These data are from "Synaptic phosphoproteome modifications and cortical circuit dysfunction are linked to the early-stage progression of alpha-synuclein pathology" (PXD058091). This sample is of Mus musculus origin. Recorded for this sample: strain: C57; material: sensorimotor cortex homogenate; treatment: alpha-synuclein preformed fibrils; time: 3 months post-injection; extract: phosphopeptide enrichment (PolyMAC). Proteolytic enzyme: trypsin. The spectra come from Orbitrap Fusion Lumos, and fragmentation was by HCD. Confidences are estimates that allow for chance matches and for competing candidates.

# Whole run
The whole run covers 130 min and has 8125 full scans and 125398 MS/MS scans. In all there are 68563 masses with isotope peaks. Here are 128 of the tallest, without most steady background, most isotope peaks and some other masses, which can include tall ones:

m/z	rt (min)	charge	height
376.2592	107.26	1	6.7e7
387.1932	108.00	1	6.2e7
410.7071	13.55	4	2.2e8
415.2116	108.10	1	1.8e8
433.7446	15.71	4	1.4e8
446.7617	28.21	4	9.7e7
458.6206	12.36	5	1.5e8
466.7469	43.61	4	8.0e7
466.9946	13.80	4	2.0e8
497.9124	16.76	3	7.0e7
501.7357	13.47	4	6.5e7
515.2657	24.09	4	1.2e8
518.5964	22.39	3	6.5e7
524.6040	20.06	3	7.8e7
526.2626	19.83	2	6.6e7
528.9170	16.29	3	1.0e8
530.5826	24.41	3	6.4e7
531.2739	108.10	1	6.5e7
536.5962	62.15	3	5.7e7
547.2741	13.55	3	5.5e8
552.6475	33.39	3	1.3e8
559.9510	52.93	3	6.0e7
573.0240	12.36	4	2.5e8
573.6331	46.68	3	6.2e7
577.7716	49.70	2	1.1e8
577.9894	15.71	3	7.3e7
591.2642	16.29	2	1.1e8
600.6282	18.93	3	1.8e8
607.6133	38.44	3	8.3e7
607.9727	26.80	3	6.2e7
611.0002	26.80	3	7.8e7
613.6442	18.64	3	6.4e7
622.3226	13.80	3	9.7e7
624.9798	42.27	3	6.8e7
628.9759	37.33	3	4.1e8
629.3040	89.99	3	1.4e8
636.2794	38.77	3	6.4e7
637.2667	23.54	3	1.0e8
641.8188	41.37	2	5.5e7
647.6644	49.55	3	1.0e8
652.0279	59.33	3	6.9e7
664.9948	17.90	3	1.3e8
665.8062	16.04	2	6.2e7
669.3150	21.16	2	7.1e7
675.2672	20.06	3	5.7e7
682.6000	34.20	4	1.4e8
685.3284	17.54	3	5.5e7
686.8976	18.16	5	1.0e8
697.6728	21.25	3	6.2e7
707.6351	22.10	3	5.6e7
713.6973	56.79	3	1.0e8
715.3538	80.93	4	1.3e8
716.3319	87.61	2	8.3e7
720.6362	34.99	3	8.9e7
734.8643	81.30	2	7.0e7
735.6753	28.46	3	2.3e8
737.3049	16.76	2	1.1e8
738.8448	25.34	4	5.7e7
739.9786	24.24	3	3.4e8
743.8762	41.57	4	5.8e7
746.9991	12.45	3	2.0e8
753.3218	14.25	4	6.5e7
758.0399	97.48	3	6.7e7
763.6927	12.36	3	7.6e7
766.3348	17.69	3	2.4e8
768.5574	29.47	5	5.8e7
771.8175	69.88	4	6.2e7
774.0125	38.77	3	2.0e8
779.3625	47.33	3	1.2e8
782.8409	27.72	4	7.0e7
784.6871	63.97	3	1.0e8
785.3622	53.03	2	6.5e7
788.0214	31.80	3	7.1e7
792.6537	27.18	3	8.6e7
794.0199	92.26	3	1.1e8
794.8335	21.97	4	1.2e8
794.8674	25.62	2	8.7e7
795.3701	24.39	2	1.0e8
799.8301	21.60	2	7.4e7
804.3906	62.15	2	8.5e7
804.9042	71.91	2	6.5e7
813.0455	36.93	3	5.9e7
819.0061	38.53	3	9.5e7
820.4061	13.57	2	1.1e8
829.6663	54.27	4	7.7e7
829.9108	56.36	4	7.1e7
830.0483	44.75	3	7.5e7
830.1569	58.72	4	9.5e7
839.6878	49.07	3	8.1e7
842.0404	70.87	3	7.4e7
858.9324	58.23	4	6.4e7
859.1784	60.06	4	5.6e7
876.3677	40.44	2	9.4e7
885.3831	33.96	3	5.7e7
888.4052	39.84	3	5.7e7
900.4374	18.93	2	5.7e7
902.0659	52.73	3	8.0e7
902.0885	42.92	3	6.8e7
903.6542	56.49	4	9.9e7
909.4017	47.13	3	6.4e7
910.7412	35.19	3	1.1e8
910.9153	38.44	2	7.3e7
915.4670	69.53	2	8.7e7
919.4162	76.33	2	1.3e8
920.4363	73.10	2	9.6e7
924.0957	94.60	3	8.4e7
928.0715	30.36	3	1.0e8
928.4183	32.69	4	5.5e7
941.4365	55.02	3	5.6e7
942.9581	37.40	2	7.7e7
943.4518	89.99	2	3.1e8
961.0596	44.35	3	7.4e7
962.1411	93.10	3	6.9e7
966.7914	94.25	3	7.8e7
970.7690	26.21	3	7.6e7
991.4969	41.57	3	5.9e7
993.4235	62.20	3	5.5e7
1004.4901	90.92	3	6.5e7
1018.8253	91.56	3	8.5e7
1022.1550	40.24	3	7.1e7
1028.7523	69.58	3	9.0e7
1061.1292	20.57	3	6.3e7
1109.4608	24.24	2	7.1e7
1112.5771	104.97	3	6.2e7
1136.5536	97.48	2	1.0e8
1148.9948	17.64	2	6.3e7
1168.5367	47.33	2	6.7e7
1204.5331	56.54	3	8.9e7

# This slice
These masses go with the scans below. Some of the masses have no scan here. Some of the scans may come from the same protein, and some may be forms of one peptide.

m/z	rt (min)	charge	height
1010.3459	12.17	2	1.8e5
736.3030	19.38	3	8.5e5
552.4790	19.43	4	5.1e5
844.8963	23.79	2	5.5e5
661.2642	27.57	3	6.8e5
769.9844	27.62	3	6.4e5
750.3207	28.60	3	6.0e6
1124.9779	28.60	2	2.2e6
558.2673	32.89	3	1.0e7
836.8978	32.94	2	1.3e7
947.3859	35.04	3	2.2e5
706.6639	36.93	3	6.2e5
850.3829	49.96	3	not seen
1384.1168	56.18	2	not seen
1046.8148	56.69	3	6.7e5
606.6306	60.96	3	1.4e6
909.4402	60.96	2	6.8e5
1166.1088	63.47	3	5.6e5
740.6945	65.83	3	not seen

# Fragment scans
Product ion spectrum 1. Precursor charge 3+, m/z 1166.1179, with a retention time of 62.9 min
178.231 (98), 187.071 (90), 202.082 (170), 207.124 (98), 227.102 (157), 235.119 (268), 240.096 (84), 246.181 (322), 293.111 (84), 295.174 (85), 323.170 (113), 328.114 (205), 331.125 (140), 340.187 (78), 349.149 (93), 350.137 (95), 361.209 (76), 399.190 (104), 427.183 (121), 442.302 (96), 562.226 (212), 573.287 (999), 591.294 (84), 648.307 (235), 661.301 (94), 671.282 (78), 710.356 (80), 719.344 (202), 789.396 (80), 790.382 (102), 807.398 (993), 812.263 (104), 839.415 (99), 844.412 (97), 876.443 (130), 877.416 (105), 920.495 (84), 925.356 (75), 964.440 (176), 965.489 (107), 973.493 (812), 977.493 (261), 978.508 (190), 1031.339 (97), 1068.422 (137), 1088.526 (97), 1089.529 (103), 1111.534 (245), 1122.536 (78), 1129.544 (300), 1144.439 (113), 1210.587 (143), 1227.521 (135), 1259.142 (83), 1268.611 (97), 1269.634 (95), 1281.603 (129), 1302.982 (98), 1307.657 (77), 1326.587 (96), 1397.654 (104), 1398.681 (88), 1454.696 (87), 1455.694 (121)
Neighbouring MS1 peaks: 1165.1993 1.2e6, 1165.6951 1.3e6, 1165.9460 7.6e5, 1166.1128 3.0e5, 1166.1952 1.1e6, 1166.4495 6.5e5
Candidates, best first:
- RGSDAS[+79.9663]DFDLLETQSAC[+57.0215]SDTS[+79.9663]ESSAAGGQGSSR: less likely
- RGSDAS[+79.9663]DFDLLETQSAC[+57.0215]S[+79.9663]DTSESSAAGGQGSSR: less likely
- RGSDAS[+79.9663]DFDLLETQS[+79.9663]AC[+57.0215]SDTSESSAAGGQGSSR: less likely
- RGS[+79.9663]DASDFDLLETQSAC[+57.0215]SDTS[+79.9663]ESSAAGGQGSSR: less likely
These differ only in where the modification sits.
From: Microtubule-actin cross-linking factor 1, isoforms 1/2/3/4 (Macf1, Q9QXZ0), if the peptide is right
Peaks accounted for (best match):
| m/z | ion |
|---|---|
| 648.307 | y7 |
| 719.344 | y8 |
| 964.440 | y11 |
| 1068.422 | b19^2 |
| 1144.439 | b10 |
| 877.416 | y10 |
| 790.382 | y9 |
| 1031.339 | b9 |
| 591.294 | y6 |
| 671.282 | b7-H3PO4 |

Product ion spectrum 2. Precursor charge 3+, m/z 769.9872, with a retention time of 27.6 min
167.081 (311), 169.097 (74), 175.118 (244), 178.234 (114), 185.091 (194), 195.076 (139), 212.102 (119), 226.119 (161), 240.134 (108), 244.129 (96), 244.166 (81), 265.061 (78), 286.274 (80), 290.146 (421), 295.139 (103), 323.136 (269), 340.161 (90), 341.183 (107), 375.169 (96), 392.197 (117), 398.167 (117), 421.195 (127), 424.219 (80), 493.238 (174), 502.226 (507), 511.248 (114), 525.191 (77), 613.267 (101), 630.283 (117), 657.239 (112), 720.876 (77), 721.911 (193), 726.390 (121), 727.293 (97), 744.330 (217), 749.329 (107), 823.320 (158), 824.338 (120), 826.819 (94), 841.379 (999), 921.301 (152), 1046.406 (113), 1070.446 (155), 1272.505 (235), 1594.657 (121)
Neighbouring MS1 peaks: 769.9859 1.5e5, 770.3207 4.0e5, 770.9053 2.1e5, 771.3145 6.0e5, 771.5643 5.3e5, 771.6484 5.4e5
Candidates, best first:
- GSTTSIPS[+79.9663]PQSDGGDPNQPDDR: about even
- GSTTS[+79.9663]IPSPQSDGGDPNQPDDR: less likely
- GS[+79.9663]TTSIPSPQSDGGDPNQPDDR: less likely
- GSTT[+79.9663]SIPSPQSDGGDPNQPDDR: less likely
These differ only in where the modification sits.
From: Nucleotidyltransferase MB21D2 (Mb21d2, Q8C525)
Peaks accounted for (best match):
| m/z | ion |
|---|---|
| 841.379 | y7 |
| 502.226 | y4 |
| 290.146 | y2 |
| 175.118 | y1 |
| 1272.505 | y12 |
| 744.330 | y6 |
| 226.119 | int(PQ) |
| 1070.446 | y10 |
| 421.195 | y7^2 |
| 212.102 | int(PN) |
| 630.283 | y5 |
| 727.293 | y6-NH3 |
| 340.161 | int(PNQ) |

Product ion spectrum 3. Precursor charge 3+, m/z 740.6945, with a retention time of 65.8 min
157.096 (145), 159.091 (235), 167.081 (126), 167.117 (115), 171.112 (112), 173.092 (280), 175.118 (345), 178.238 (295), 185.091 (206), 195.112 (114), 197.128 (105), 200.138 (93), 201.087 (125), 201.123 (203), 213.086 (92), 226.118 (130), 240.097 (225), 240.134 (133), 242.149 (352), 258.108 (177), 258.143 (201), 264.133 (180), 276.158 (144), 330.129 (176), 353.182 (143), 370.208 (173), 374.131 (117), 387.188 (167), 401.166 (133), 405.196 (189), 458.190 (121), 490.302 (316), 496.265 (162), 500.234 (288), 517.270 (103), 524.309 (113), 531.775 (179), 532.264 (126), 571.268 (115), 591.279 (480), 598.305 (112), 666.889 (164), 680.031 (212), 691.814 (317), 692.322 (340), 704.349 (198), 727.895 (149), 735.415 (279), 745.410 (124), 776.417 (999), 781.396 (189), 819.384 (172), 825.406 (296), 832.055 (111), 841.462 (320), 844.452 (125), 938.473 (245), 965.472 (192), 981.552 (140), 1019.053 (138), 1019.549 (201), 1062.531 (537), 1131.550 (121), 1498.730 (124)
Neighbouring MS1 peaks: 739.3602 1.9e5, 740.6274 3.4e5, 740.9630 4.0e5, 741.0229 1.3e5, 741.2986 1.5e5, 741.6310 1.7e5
Candidates, best first:
- AEEQLPPLLS[+79.9663]PPSPSTPHSR: almost certain
From: Myosin phosphatase Rho-interacting protein (Mprip, P97434)
Peaks accounted for:
| m/z | ion |
|---|---|
| 776.417 | y15-H3PO4^2 |
| 1062.531 | y10 |
| 175.118 | y1 |
| 825.406 | y15^2 |
| 500.234 | int(EEQL) |
| 173.092 | a2 |
| 965.472 | y9 |
| 781.396 | y7 |
| 531.775 | y10^2 |
| 330.129 | b3 |
| 496.265 | y4 |
| 727.895 | y14-H3PO4^2 |
| 201.087 | b2 |
| 1131.550 | y11-H3PO4 |
| 458.190 | b4 |
| 571.268 | b5 |

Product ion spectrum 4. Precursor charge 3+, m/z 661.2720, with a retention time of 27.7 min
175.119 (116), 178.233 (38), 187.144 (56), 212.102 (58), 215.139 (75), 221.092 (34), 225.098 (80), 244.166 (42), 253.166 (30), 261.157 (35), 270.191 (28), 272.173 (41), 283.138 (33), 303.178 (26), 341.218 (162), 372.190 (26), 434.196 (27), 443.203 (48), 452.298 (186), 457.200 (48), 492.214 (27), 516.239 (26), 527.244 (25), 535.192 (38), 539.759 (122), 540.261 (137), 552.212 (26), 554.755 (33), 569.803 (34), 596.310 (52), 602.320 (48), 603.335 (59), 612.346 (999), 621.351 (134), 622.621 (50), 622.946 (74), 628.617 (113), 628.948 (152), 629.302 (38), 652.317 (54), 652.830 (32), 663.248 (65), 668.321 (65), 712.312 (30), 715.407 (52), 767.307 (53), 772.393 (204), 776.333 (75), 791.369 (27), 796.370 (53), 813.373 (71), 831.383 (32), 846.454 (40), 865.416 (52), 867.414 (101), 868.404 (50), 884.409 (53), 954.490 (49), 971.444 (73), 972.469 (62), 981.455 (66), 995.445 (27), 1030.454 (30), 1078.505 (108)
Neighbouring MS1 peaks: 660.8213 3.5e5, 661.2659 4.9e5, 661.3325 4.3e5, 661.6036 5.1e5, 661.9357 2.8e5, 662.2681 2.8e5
Candidates, best first:
- [-17.0265]-QGGGDHQIHSAS[+79.9663]DDEIPR: more likely than not
- [-17.0265]-QGGGDHQIHS[+79.9663]ASDDEIPR: less likely
These differ only in where the modification sits.
From: BTB/POZ domain-containing protein 8 (Btbd8, D3YUB6)
Peaks accounted for (best match):
| m/z | ion |
|---|---|
| 628.948 | prec-H3PO4^3 iso1 |
| 175.119 | y1 |
| 628.617 | prec-H3PO4^3 |
| 776.333 | b8 |
| 971.444 | y9-H3PO4 |
| 813.373 | y7-H3PO4 |
| 663.248 | b7 |
| 884.409 | y8-H3PO4 |
| 457.200 | b9^2 |
| 272.173 | y2 |
| 535.192 | b6 |
| 554.755 | y10-H3PO4^2 |

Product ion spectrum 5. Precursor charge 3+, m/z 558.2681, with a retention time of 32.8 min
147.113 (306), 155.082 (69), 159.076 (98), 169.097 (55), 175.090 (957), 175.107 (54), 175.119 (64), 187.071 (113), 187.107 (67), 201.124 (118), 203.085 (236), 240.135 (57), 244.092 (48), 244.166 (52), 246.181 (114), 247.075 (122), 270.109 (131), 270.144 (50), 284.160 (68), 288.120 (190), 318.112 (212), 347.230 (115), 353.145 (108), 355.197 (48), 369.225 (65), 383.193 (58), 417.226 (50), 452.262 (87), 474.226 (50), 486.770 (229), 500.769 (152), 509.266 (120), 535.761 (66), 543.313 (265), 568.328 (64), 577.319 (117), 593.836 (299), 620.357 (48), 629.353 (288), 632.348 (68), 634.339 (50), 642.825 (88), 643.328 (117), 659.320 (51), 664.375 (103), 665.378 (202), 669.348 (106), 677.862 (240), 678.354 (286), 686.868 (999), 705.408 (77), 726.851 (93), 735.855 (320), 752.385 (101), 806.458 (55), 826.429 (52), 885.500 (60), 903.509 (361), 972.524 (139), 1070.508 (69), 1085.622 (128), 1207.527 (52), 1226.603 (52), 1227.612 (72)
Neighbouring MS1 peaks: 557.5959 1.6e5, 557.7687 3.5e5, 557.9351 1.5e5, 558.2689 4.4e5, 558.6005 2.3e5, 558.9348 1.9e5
Candidates, best first:
- AMDATLS[+79.9663]PTKTETVK: almost certain
From: Microtubule-actin cross-linking factor 1, isoforms 1/2/3/4 (Macf1, Q9QXZ0)
Peaks accounted for:
| m/z | ion |
|---|---|
| 686.868 | y13-H3PO4^2 |
| 175.090 | a2 |
| 903.509 | y8 |
| 735.855 | y13^2 |
| 147.113 | y1 |
| 593.836 | y11-H3PO4^2 |
| 629.353 | y12-H3PO4^2 |
| 678.354 | y12^2 |
| 543.313 | y10-H3PO4^2 |
| 203.085 | b2 |
| 486.770 | y9-H3PO4^2 |
| 318.112 | b3 |
| 288.120 | int(DAT) |
| 972.524 | y9-H3PO4 |
| 270.109 | int(DAT-H2O) |
| 1085.622 | y10-H3PO4 |
| 247.075 | int(MD) |
| 201.124 | int(TV) |
| 577.319 | y5 |
| 643.328 | y11^2 iso1 |
| 347.230 | y3 |
| 246.181 | y2 |
| 187.071 | int(DA) |
| 669.348 | y12-H2O^2 |
| 752.385 | y14-H3PO4^2 |
| 159.076 | int(DA-CO) |
| 726.851 | y13-H2O^2 |
| 642.825 | y11^2 |
| 452.262 | y8^2 |
| 705.408 | y6 |
| 1070.508 | y9 |
| 535.761 | y9^2 |
| 885.500 | y8-H2O |
| 806.458 | y7 |

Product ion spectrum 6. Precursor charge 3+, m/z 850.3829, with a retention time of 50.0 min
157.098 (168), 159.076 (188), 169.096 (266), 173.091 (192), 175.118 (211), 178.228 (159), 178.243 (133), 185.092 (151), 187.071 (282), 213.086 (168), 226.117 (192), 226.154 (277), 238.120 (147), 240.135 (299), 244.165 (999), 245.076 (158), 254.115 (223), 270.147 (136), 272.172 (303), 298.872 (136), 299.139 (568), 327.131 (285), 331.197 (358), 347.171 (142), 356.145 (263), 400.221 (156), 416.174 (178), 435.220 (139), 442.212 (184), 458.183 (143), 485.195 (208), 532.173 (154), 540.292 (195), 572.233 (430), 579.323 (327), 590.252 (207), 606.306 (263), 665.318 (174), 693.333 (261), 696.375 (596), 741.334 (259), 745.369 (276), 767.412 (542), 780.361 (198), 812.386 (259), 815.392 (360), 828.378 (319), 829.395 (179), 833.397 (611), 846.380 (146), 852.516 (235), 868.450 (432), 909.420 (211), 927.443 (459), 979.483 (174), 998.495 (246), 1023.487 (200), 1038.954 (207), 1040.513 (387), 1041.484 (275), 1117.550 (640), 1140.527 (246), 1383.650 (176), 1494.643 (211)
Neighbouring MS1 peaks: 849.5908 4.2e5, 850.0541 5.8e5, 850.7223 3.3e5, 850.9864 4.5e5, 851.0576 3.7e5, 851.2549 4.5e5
Candidates, best first:
- KSEQPEEVLSS[+79.9663]EEETAGVEHVR: about even
- KSEQPEEVLS[+79.9663]SEEETAGVEHVR: less likely
- KSEQPEEVLSSEEET[+79.9663]AGVEHVR: less likely
These differ only in where the modification sits.
From: Receptor-type tyrosine-protein phosphatase N2 (Ptprn2, P80560)
Peaks accounted for (best match):
| m/z | ion |
|---|---|
| 696.375 | y6 |
| 767.412 | y7 |
| 927.443 | b8 |
| 868.450 | y8 |
| 1040.513 | b9 |
| 828.378 | b7 |
| 356.145 | int(PEE) |
| 909.420 | b8-H2O |
| 175.118 | y1 |
| 1038.954 | y18^2 |
| 1023.487 | b9-NH3 |
| 540.292 | y4 |
| 173.091 | b3^2 |
| 979.483 | y9-H2O |

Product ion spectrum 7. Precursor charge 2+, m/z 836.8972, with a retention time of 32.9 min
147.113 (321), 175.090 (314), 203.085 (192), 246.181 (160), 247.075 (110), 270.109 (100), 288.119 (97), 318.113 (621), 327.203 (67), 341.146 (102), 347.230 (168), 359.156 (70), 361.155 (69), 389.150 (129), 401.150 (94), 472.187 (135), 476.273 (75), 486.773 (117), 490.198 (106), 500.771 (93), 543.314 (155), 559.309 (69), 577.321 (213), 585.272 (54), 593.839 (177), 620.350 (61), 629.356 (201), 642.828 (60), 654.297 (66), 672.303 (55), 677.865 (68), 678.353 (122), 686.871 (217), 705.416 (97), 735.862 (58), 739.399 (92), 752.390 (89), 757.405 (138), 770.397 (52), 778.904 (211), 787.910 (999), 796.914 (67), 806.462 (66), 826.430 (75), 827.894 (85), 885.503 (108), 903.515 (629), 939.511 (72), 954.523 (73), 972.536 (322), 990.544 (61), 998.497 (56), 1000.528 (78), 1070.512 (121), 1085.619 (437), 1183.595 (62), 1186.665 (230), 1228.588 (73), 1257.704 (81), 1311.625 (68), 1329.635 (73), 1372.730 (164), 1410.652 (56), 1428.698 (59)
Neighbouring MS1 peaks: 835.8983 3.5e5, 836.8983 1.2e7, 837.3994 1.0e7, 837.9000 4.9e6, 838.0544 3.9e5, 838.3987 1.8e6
Same neutral mass as scan 5, in a different charge state and at about the same time. Recurring here: scan 5's y5, y6, y7, y8, y9, y11^2, y12^2 and y13^2.
Candidates, best first:
- AMDATLS[+79.9663]PTKTETVK: almost certain
From: Microtubule-actin cross-linking factor 1, isoforms 1/2/3/4 (Macf1, Q9QXZ0)
Peaks accounted for:
| m/z | ion |
|---|---|
| 787.910 | prec-H3PO4^2 |
| 903.515 | y8 |
| 318.113 | b3 |
| 1085.619 | y10-H3PO4 |
| 972.536 | y9-H3PO4 |
| 147.113 | y1 |
| 175.090 | a2 |
| 1186.665 | y11-H3PO4 |
| 686.871 | y13-H3PO4^2 |
| 577.321 | y5 |
| 629.356 | y12-H3PO4^2 |
| 203.085 | b2 |
| 593.839 | y11-H3PO4^2 |
| 347.230 | y3 |
| 1372.730 | y13-H3PO4 |
| 246.181 | y2 |
| 543.314 | y10-H3PO4^2 |
| 472.187 | b5-H2O |
| 389.150 | b4 |
| 678.353 | y12^2 |
| 1070.512 | y9 |
| 486.773 | y9-H3PO4^2 |
| 247.075 | int(MD) |
| 885.503 | y8-H2O |
| 490.198 | b5 |
| 270.109 | int(DAT-H2O) |
| 705.416 | y6 |
| 288.119 | int(DAT) |
| 752.390 | y14-H3PO4^2 |
| 827.894 | prec-H2O^2 |
| 1257.704 | y12-H3PO4 |
| 476.273 | y4 |
| 1329.635 | b13-H3PO4 |
| 1228.588 | b12-H3PO4 |
| 559.309 | y5-H2O |
| 361.155 | a4 |
| 327.203 | int(PTK) |
| 806.462 | y7 |
| 1183.595 | y10 |
| 642.828 | y11^2 |
| 1428.698 | b14-H3PO4 |
| 735.862 | y13^2 |
| 998.497 | b10-H3PO4 |
| 672.303 | b7-H3PO4 |
| 585.272 | b6-H2O |

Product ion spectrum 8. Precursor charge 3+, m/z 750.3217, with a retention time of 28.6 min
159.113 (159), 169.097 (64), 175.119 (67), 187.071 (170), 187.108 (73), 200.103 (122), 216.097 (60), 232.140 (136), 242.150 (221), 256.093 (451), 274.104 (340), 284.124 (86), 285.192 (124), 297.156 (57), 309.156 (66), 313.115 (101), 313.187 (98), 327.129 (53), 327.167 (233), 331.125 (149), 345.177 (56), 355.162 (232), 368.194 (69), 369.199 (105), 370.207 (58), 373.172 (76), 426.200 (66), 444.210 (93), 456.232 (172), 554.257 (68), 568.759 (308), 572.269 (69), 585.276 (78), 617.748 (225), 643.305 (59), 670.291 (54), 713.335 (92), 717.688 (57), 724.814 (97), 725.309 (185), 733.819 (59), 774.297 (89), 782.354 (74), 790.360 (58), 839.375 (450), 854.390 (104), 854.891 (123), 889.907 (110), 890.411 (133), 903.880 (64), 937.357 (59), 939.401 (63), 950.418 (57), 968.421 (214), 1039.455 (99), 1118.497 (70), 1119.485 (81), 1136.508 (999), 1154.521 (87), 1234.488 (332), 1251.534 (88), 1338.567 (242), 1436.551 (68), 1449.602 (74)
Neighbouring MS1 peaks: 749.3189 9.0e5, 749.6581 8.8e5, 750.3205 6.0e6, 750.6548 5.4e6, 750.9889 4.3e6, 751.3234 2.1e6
Candidates, best first:
- ADSVAGAIQSDPAEGS[+79.9663]QESHGR: almost certain
From: Receptor-type tyrosine-protein phosphatase N2 (Ptprn2, P80560)
Peaks accounted for:
| m/z | ion |
|---|---|
| 1136.508 | y11-H3PO4 |
| 256.093 | b3-H2O |
| 839.375 | y8-H3PO4 |
| 274.104 | b3 |
| 1234.488 | y11 |
| 568.759 | y11-H3PO4^2 |
| 1338.567 | y13-H3PO4 |
| 355.162 | b4-H2O |
| 617.748 | y11^2 |
| 242.150 | int(IQ) |
| 968.421 | y9-H3PO4 |
| 456.232 | y4 |
| 187.071 | b2 |
| 159.113 | int(SV-CO) |
| 331.125 | int(QSD) |
| 232.140 | y2 |
| 890.411 | y18-H3PO4^2 iso1 |
| 854.891 | y17-H3PO4^2 iso1 |
| 200.103 | int(AGA) |
| 889.907 | y18-H3PO4^2 |
| 369.199 | y3 |
| 854.390 | y17-H3PO4^2 |
| 313.115 | int(QSD-H2O) |
| 1039.455 | y10-H3PO4 |
| 313.187 | int(AIQ) |
| 444.210 | b5 |
| 713.335 | y6 |
| 774.297 | y14-NH3^2 |
| 1251.534 | y12-H3PO4 |
| 284.124 | int(DPA) |
| 585.276 | y5 |
| 373.172 | b4 |
| 782.354 | y7-H3PO4 |
| 187.108 | int(SV) |
| 572.269 | b7 |
| 1436.551 | y13 |
| 554.257 | b7-H2O |
| 175.119 | y1 |
| 426.200 | b5-H2O |
| 169.097 | int(PA) |
| 216.097 | int(QS) |
| 937.357 | y8 |
| 733.819 | y14-H3PO4^2 |
| 790.360 | y15-H3PO4^2 |
| 370.207 | int(GAIQ) |
| 345.177 | a4 |

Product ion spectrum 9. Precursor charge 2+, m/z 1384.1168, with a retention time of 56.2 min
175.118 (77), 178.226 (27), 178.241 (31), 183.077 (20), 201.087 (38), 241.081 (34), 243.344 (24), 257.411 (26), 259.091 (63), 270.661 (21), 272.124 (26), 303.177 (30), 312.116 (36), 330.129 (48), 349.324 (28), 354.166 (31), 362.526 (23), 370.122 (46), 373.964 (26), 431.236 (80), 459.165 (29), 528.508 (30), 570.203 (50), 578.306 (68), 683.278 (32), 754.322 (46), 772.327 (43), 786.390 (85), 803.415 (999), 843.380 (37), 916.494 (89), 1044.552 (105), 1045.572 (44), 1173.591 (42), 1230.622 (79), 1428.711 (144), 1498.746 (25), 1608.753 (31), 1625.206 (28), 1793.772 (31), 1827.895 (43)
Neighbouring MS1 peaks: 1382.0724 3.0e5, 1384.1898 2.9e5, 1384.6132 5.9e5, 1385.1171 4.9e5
Candidates, best first:
- EAEEELAASGGQS[+79.9663]PTGEQIPQFQQR: more likely than not
- EAEEELAAS[+79.9663]GGQSPTGEQIPQFQQR: less likely
These differ only in where the modification sits.
From: Microtubule-actin cross-linking factor 1, isoforms 1/2/3/4 (Macf1, Q9QXZ0)
Peaks accounted for (best match):
| m/z | ion |
|---|---|
| 803.415 | y6 |
| 1428.711 | y12 |
| 1044.552 | y8 |
| 916.494 | y7 |
| 786.390 | y6-NH3 |
| 431.236 | y3 |
| 1230.622 | y10 |
| 175.118 | y1 |
| 578.306 | y4 |
| 259.091 | int(EE) |
| 570.203 | b5-H2O |
| 330.129 | b3 |
| 754.322 | b7-H2O |
| 772.327 | b7 |
| 1173.591 | y9 |
| 201.087 | b2 |
| 843.380 | b8 |
| 312.116 | b3-H2O |
| 241.081 | int(EE-H2O) |
| 683.278 | b6-H2O |
| 303.177 | y2 |
| 459.165 | b4 |
| 183.077 | b2-H2O |

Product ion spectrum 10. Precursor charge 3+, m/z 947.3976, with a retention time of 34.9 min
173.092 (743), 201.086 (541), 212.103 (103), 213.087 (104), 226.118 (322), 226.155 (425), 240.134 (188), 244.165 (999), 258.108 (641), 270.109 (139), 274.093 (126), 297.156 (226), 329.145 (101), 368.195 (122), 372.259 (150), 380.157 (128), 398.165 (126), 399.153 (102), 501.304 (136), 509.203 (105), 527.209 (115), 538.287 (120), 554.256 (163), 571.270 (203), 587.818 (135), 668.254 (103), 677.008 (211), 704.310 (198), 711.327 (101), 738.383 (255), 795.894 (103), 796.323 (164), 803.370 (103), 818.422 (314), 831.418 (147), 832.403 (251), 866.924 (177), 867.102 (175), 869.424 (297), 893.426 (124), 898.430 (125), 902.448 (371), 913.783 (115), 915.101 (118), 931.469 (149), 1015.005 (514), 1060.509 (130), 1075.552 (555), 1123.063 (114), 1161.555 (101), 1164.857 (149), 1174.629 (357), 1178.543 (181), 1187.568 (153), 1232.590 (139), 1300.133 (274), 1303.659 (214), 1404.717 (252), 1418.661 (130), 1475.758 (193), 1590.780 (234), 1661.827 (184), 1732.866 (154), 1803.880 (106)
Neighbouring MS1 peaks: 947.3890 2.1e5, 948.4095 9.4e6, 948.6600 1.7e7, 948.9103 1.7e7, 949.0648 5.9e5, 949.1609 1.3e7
Candidates, best first:
- DQPDGTSLS[+79.9663]PAQSPSQS[+79.9663]QPPAAC[+57.0215]TPR: less likely
- DQPDGTSLS[+79.9663]PAQS[+79.9663]PSQSQPPAAC[+57.0215]TPR: less likely
- DQPDGTSLSPAQS[+79.9663]PSQS[+79.9663]QPPAAC[+57.0215]TPR: less likely
These differ only in where the modification sits.
From: Myosin phosphatase Rho-interacting protein (Mprip, P97434), if the peptide is right
Peaks accounted for (best match):
| m/z | ion |
|---|---|
| 869.424 | y8 |

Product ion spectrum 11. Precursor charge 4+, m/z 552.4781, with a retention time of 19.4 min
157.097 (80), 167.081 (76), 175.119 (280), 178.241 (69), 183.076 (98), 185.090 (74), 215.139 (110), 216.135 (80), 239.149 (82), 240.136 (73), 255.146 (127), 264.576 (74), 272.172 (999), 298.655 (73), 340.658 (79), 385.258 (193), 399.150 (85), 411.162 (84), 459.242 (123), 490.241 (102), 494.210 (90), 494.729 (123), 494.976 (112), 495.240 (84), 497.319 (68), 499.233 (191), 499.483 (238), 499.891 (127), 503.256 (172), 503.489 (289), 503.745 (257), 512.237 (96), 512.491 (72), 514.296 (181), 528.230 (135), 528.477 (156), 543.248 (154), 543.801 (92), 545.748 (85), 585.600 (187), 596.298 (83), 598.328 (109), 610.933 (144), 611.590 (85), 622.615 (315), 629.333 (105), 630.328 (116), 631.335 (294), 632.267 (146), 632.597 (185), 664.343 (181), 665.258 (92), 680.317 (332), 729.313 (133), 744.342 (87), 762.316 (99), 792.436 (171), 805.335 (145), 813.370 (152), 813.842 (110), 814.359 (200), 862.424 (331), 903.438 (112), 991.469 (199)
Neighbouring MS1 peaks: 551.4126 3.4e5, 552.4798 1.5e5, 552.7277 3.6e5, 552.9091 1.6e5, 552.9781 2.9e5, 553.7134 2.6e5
Candidates, best first:
- KQGGGDHQIHS[+79.9663]AS[+79.9663]DDEIPR: almost certain
From: BTB/POZ domain-containing protein 8 (Btbd8, D3YUB6)
Peaks accounted for:
| m/z | ion |
|---|---|
| 272.172 | y2 |
| 680.317 | b7 |
| 175.119 | y1 |
| 385.258 | y3 |
| 514.296 | y4 |
| 543.248 | b6 |
| 813.370 | y7-H3PO4 |
| 255.146 | y2-NH3 |
| 903.438 | b9-H2O |
| 629.333 | y5 |
| 744.342 | y6 |
| 239.149 | b2-H2O |
| 340.658 | b7^2 |
| 240.136 | b2-NH3 |

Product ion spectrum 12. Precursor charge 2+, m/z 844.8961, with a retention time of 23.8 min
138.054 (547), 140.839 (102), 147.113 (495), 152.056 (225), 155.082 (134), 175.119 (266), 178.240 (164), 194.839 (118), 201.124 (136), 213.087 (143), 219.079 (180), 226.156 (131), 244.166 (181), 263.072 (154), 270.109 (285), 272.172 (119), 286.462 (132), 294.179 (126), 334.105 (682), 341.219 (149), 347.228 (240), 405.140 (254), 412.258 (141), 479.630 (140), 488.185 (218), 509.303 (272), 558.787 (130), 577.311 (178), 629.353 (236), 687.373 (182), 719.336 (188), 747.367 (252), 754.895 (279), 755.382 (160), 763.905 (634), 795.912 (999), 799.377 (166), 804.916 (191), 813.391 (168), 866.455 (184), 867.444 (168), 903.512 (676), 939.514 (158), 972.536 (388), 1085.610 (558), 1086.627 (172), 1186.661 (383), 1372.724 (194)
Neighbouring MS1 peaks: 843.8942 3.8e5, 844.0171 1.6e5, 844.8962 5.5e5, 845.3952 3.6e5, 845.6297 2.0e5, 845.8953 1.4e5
Against scan 5, the neutral mass is about 16.00 Da heavier. Recurring here: scan 5's y1, y3 and y8. Moved by the same mass: scan 5's b2 to 219.079, b3 to 334.105.
Candidates, best first:
- AM[+15.9949]DATLS[+79.9663]PTKTETVK: almost certain
From: Microtubule-actin cross-linking factor 1, isoforms 1/2/3/4 (Macf1, Q9QXZ0)
Peaks accounted for:
| m/z | ion |
|---|---|
| 334.105 | b3 |
| 903.512 | y8 |
| 1085.610 | y10-H3PO4 |
| 147.113 | y1 |
| 972.536 | y9-H3PO4 |
| 1186.661 | y11-H3PO4 |
| 270.109 | b3-CH4SO |
| 405.140 | b4 |
| 347.228 | y3 |
| 629.353 | y12-H3PO4^2 |
| 1372.724 | y13-H3PO4 |
| 219.079 | b2 |
| 201.124 | int(TV) |
| 155.082 | b2-CH4SO |

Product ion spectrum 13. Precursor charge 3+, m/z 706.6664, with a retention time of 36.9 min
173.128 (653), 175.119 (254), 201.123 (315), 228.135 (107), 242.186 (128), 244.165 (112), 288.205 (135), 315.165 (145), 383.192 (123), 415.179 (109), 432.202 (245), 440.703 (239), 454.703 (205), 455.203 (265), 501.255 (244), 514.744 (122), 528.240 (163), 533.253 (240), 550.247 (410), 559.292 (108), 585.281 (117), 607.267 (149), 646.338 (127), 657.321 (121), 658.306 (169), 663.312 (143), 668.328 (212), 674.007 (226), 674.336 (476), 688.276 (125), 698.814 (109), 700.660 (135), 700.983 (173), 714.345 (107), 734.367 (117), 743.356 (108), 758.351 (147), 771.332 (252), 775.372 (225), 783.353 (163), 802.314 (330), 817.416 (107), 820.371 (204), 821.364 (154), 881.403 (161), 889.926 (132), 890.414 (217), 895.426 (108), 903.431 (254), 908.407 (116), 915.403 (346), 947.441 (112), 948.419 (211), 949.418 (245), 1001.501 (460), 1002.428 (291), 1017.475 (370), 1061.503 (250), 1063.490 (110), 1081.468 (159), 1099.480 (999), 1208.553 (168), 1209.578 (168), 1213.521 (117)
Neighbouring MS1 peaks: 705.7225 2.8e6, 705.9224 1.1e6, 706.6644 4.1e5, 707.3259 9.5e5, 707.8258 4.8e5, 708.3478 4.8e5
Candidates, best first:
- KLS[+79.9663]AELAGNHNQELTPC[+57.0215]R: almost certain
From: Potassium channel subfamily K member 2 (Kcnk2, P97438)
Peaks accounted for:
| m/z | ion |
|---|---|
| 674.336 | prec-H3PO4^3 iso1 |
| 1017.475 | y8 |
| 903.431 | y7 |
| 175.119 | y1 |
| 432.202 | y3 |
| 533.253 | y4 |
| 674.007 | prec-H3PO4^3 |
| 775.372 | y6 |
| 700.983 | prec-NH3^3 |
| 758.351 | y6-NH3 |
| 663.312 | y11^2 |
| 700.660 | prec-H2O^3 |
| 889.926 | y16-H3PO4^2 |
| 242.186 | b2 |
| 646.338 | y5 |
| 947.441 | b9-NH3 |
| 415.179 | y3-NH3 |
| 698.814 | y12^2 |
| 559.292 | b11-H3PO4^2 |

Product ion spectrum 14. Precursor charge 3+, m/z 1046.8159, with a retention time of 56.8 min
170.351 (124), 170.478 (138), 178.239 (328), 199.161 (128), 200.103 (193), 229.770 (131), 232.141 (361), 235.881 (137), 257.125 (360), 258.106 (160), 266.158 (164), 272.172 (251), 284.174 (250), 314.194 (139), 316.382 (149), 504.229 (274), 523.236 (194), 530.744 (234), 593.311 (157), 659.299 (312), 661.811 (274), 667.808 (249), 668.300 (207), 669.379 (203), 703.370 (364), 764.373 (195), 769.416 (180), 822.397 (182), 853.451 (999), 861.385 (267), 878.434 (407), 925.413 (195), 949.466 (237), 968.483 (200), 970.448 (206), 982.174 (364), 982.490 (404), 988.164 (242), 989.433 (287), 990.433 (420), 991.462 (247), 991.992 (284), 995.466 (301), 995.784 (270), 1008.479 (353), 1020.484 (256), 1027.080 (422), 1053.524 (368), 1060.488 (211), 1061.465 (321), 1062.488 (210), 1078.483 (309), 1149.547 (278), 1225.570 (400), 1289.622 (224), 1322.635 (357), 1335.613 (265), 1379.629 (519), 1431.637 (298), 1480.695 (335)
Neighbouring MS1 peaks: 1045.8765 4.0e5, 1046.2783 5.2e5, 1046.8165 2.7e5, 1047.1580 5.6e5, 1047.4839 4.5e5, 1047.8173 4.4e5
Candidates, best first:
- QQHEQLNEAAQGILTGPGDMS[+79.9663]PSASQVHK: almost certain
From: Microtubule-actin cross-linking factor 1, isoforms 1/2/3/4 (Macf1, Q9QXZ0)
Peaks accounted for:
| m/z | ion |
|---|---|
| 853.451 | y8 |
| 1379.629 | y14-H3PO4 |
| 990.433 | b8-NH3 |
| 878.434 | b7 |
| 1225.570 | y12-H3PO4 |
| 1053.524 | y10-H3PO4 |
| 257.125 | b2 |
| 1322.635 | y13-H3PO4 |
| 1480.695 | y15-H3PO4 |
| 1061.465 | b9-NH3 |
| 659.299 | b12-NH3^2 |
| 1078.483 | b9 |
| 995.466 | y19^2 |
| 989.433 | b8-H2O |
| 1149.547 | b10 |
| 661.811 | y13-H3PO4^2 |
| 504.229 | b8^2 |
| 861.385 | b7-NH3 |
| 284.174 | y2 |
| 667.808 | b12^2 |
| 530.744 | b9-H2O^2 |
| 1060.488 | b9-H2O |
| 669.379 | y6 |
| 764.373 | b6 |
| 523.236 | b4 |
| 200.103 | int(AQ) |
| 822.397 | b15-H2O^2 |

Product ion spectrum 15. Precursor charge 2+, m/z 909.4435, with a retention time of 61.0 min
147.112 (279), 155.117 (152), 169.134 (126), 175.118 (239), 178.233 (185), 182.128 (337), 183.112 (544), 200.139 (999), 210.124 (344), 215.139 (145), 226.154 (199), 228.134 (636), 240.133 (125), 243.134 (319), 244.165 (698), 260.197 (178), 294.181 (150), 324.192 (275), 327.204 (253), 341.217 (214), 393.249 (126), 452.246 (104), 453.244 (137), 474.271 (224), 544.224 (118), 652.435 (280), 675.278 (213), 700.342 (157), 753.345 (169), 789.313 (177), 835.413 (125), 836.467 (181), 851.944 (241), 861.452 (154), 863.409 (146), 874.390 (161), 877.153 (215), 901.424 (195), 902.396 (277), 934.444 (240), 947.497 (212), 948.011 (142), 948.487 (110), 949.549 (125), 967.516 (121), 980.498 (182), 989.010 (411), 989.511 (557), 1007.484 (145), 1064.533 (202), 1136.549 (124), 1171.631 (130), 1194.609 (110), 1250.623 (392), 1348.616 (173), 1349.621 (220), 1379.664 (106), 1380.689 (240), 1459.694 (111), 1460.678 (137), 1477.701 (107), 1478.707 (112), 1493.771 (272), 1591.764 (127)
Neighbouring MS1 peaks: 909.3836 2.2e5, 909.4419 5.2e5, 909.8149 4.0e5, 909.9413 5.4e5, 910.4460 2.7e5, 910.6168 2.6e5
Candidates, best first:
- QVLEGEDIAYKFT[+79.9663]PK: almost certain
From: Lamin-B2 (Lmnb2, P21619)
Peaks accounted for:
| m/z | ion |
|---|---|
| 200.139 | a2 |
| 244.165 | y2 |
| 228.134 | b2 |
| 210.124 | b2-H2O |
| 147.112 | y1 |
| 324.192 | b3-NH3 |
| 327.204 | y3-H3PO4 |
| 934.444 | y7 |
| 474.271 | y4-H3PO4 |
| 1349.621 | y11 iso1 |
| 341.217 | b3 |
| 226.154 | y2-H2O |
| 836.467 | y7-H3PO4 |
| 1348.616 | y11 |
| 753.345 | b7-H2O |
| 700.342 | y5 |
| 863.409 | y6 |
| 949.549 | y8-H3PO4 |
| 452.246 | b4-H2O |

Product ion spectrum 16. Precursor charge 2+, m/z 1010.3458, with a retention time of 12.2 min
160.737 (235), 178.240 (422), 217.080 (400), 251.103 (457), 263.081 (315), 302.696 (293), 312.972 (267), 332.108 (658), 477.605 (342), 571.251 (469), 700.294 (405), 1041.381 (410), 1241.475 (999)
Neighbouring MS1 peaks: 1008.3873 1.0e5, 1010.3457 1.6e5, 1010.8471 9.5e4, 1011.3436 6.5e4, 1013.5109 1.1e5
Candidates, best first:
- SEDYDAGGS[+79.9663]QDDEGSHDR: highly likely
From: BTB/POZ domain-containing protein 8 (Btbd8, D3YUB6)
Peaks accounted for:
| m/z | ion |
|---|---|
| 1241.475 | y12-H3PO4 |
| 332.108 | b3 |
| 571.251 | y5 |
| 1041.381 | y9-NH3 |
| 700.294 | y6 |
| 217.080 | b2 |

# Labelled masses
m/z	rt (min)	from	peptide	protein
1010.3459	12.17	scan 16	SEDYDAGGS[+79.9663]QDDEGSHDR	Btbd8
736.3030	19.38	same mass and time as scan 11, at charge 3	KQGGGDHQIHS[+79.9663]AS[+79.9663]DDEIPR	Btbd8
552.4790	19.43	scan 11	KQGGGDHQIHS[+79.9663]AS[+79.9663]DDEIPR	Btbd8
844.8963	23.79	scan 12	AM[+15.9949]DATLS[+79.9663]PTKTETVK	Macf1
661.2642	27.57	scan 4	[-17.0265]-QGGGDHQIHSAS[+79.9663]DDEIPR (site uncertain)	Btbd8
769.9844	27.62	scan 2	GSTTSIPS[+79.9663]PQSDGGDPNQPDDR (site uncertain)	Mb21d2
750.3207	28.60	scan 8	ADSVAGAIQSDPAEGS[+79.9663]QESHGR	Ptprn2
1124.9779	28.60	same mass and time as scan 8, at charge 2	ADSVAGAIQSDPAEGS[+79.9663]QESHGR	Ptprn2
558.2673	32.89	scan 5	AMDATLS[+79.9663]PTKTETVK	Macf1
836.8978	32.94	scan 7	AMDATLS[+79.9663]PTKTETVK	Macf1
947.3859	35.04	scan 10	DQPDGTSLS[+79.9663]PAQSPSQS[+79.9663]QPPAAC[+57.0215]TPR (only a guess)	Mprip, if the peptide is right
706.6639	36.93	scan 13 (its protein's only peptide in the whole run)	KLS[+79.9663]AELAGNHNQELTPC[+57.0215]R	Kcnk2 (rests on one peptide)
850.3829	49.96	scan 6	KSEQPEEVLSS[+79.9663]EEETAGVEHVR (site uncertain)	Ptprn2
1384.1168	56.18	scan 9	EAEEELAASGGQS[+79.9663]PTGEQIPQFQQR (site uncertain)	Macf1
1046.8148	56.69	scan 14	QQHEQLNEAAQGILTGPGDMS[+79.9663]PSASQVHK	Macf1
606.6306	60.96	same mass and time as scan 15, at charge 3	QVLEGEDIAYKFT[+79.9663]PK	Lmnb2
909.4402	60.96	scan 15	QVLEGEDIAYKFT[+79.9663]PK	Lmnb2
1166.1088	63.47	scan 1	RGSDAS[+79.9663]DFDLLETQSAC[+57.0215]SDTS[+79.9663]ESSAAGGQGSSR (only a guess)	Macf1, if the peptide is right
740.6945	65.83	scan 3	AEEQLPPLLS[+79.9663]PPSPSTPHSR	Mprip

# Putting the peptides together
- Scans 4, 11 and 16: 3 peptides of BTB/POZ domain-containing protein 8 (Btbd8, D3YUB6). These scans cover residues 1226-1243 and 1285-1303 of its 1751 residues.
- Scans 5, 7, 9, 12 and 14: 3 peptides of Microtubule-actin cross-linking factor 1, isoforms 1/2/3/4 (Macf1, Q9QXZ0). These scans cover residues 4452-4466, 4591-4619 and 5539-5563 of its 7354 residues. Scan 1 may belong here too.
- Scans 6 and 8: 2 peptides of Receptor-type tyrosine-protein phosphatase N2 (Ptprn2, P80560). These scans cover residues 324-345 and 413-434 of its 1001 residues.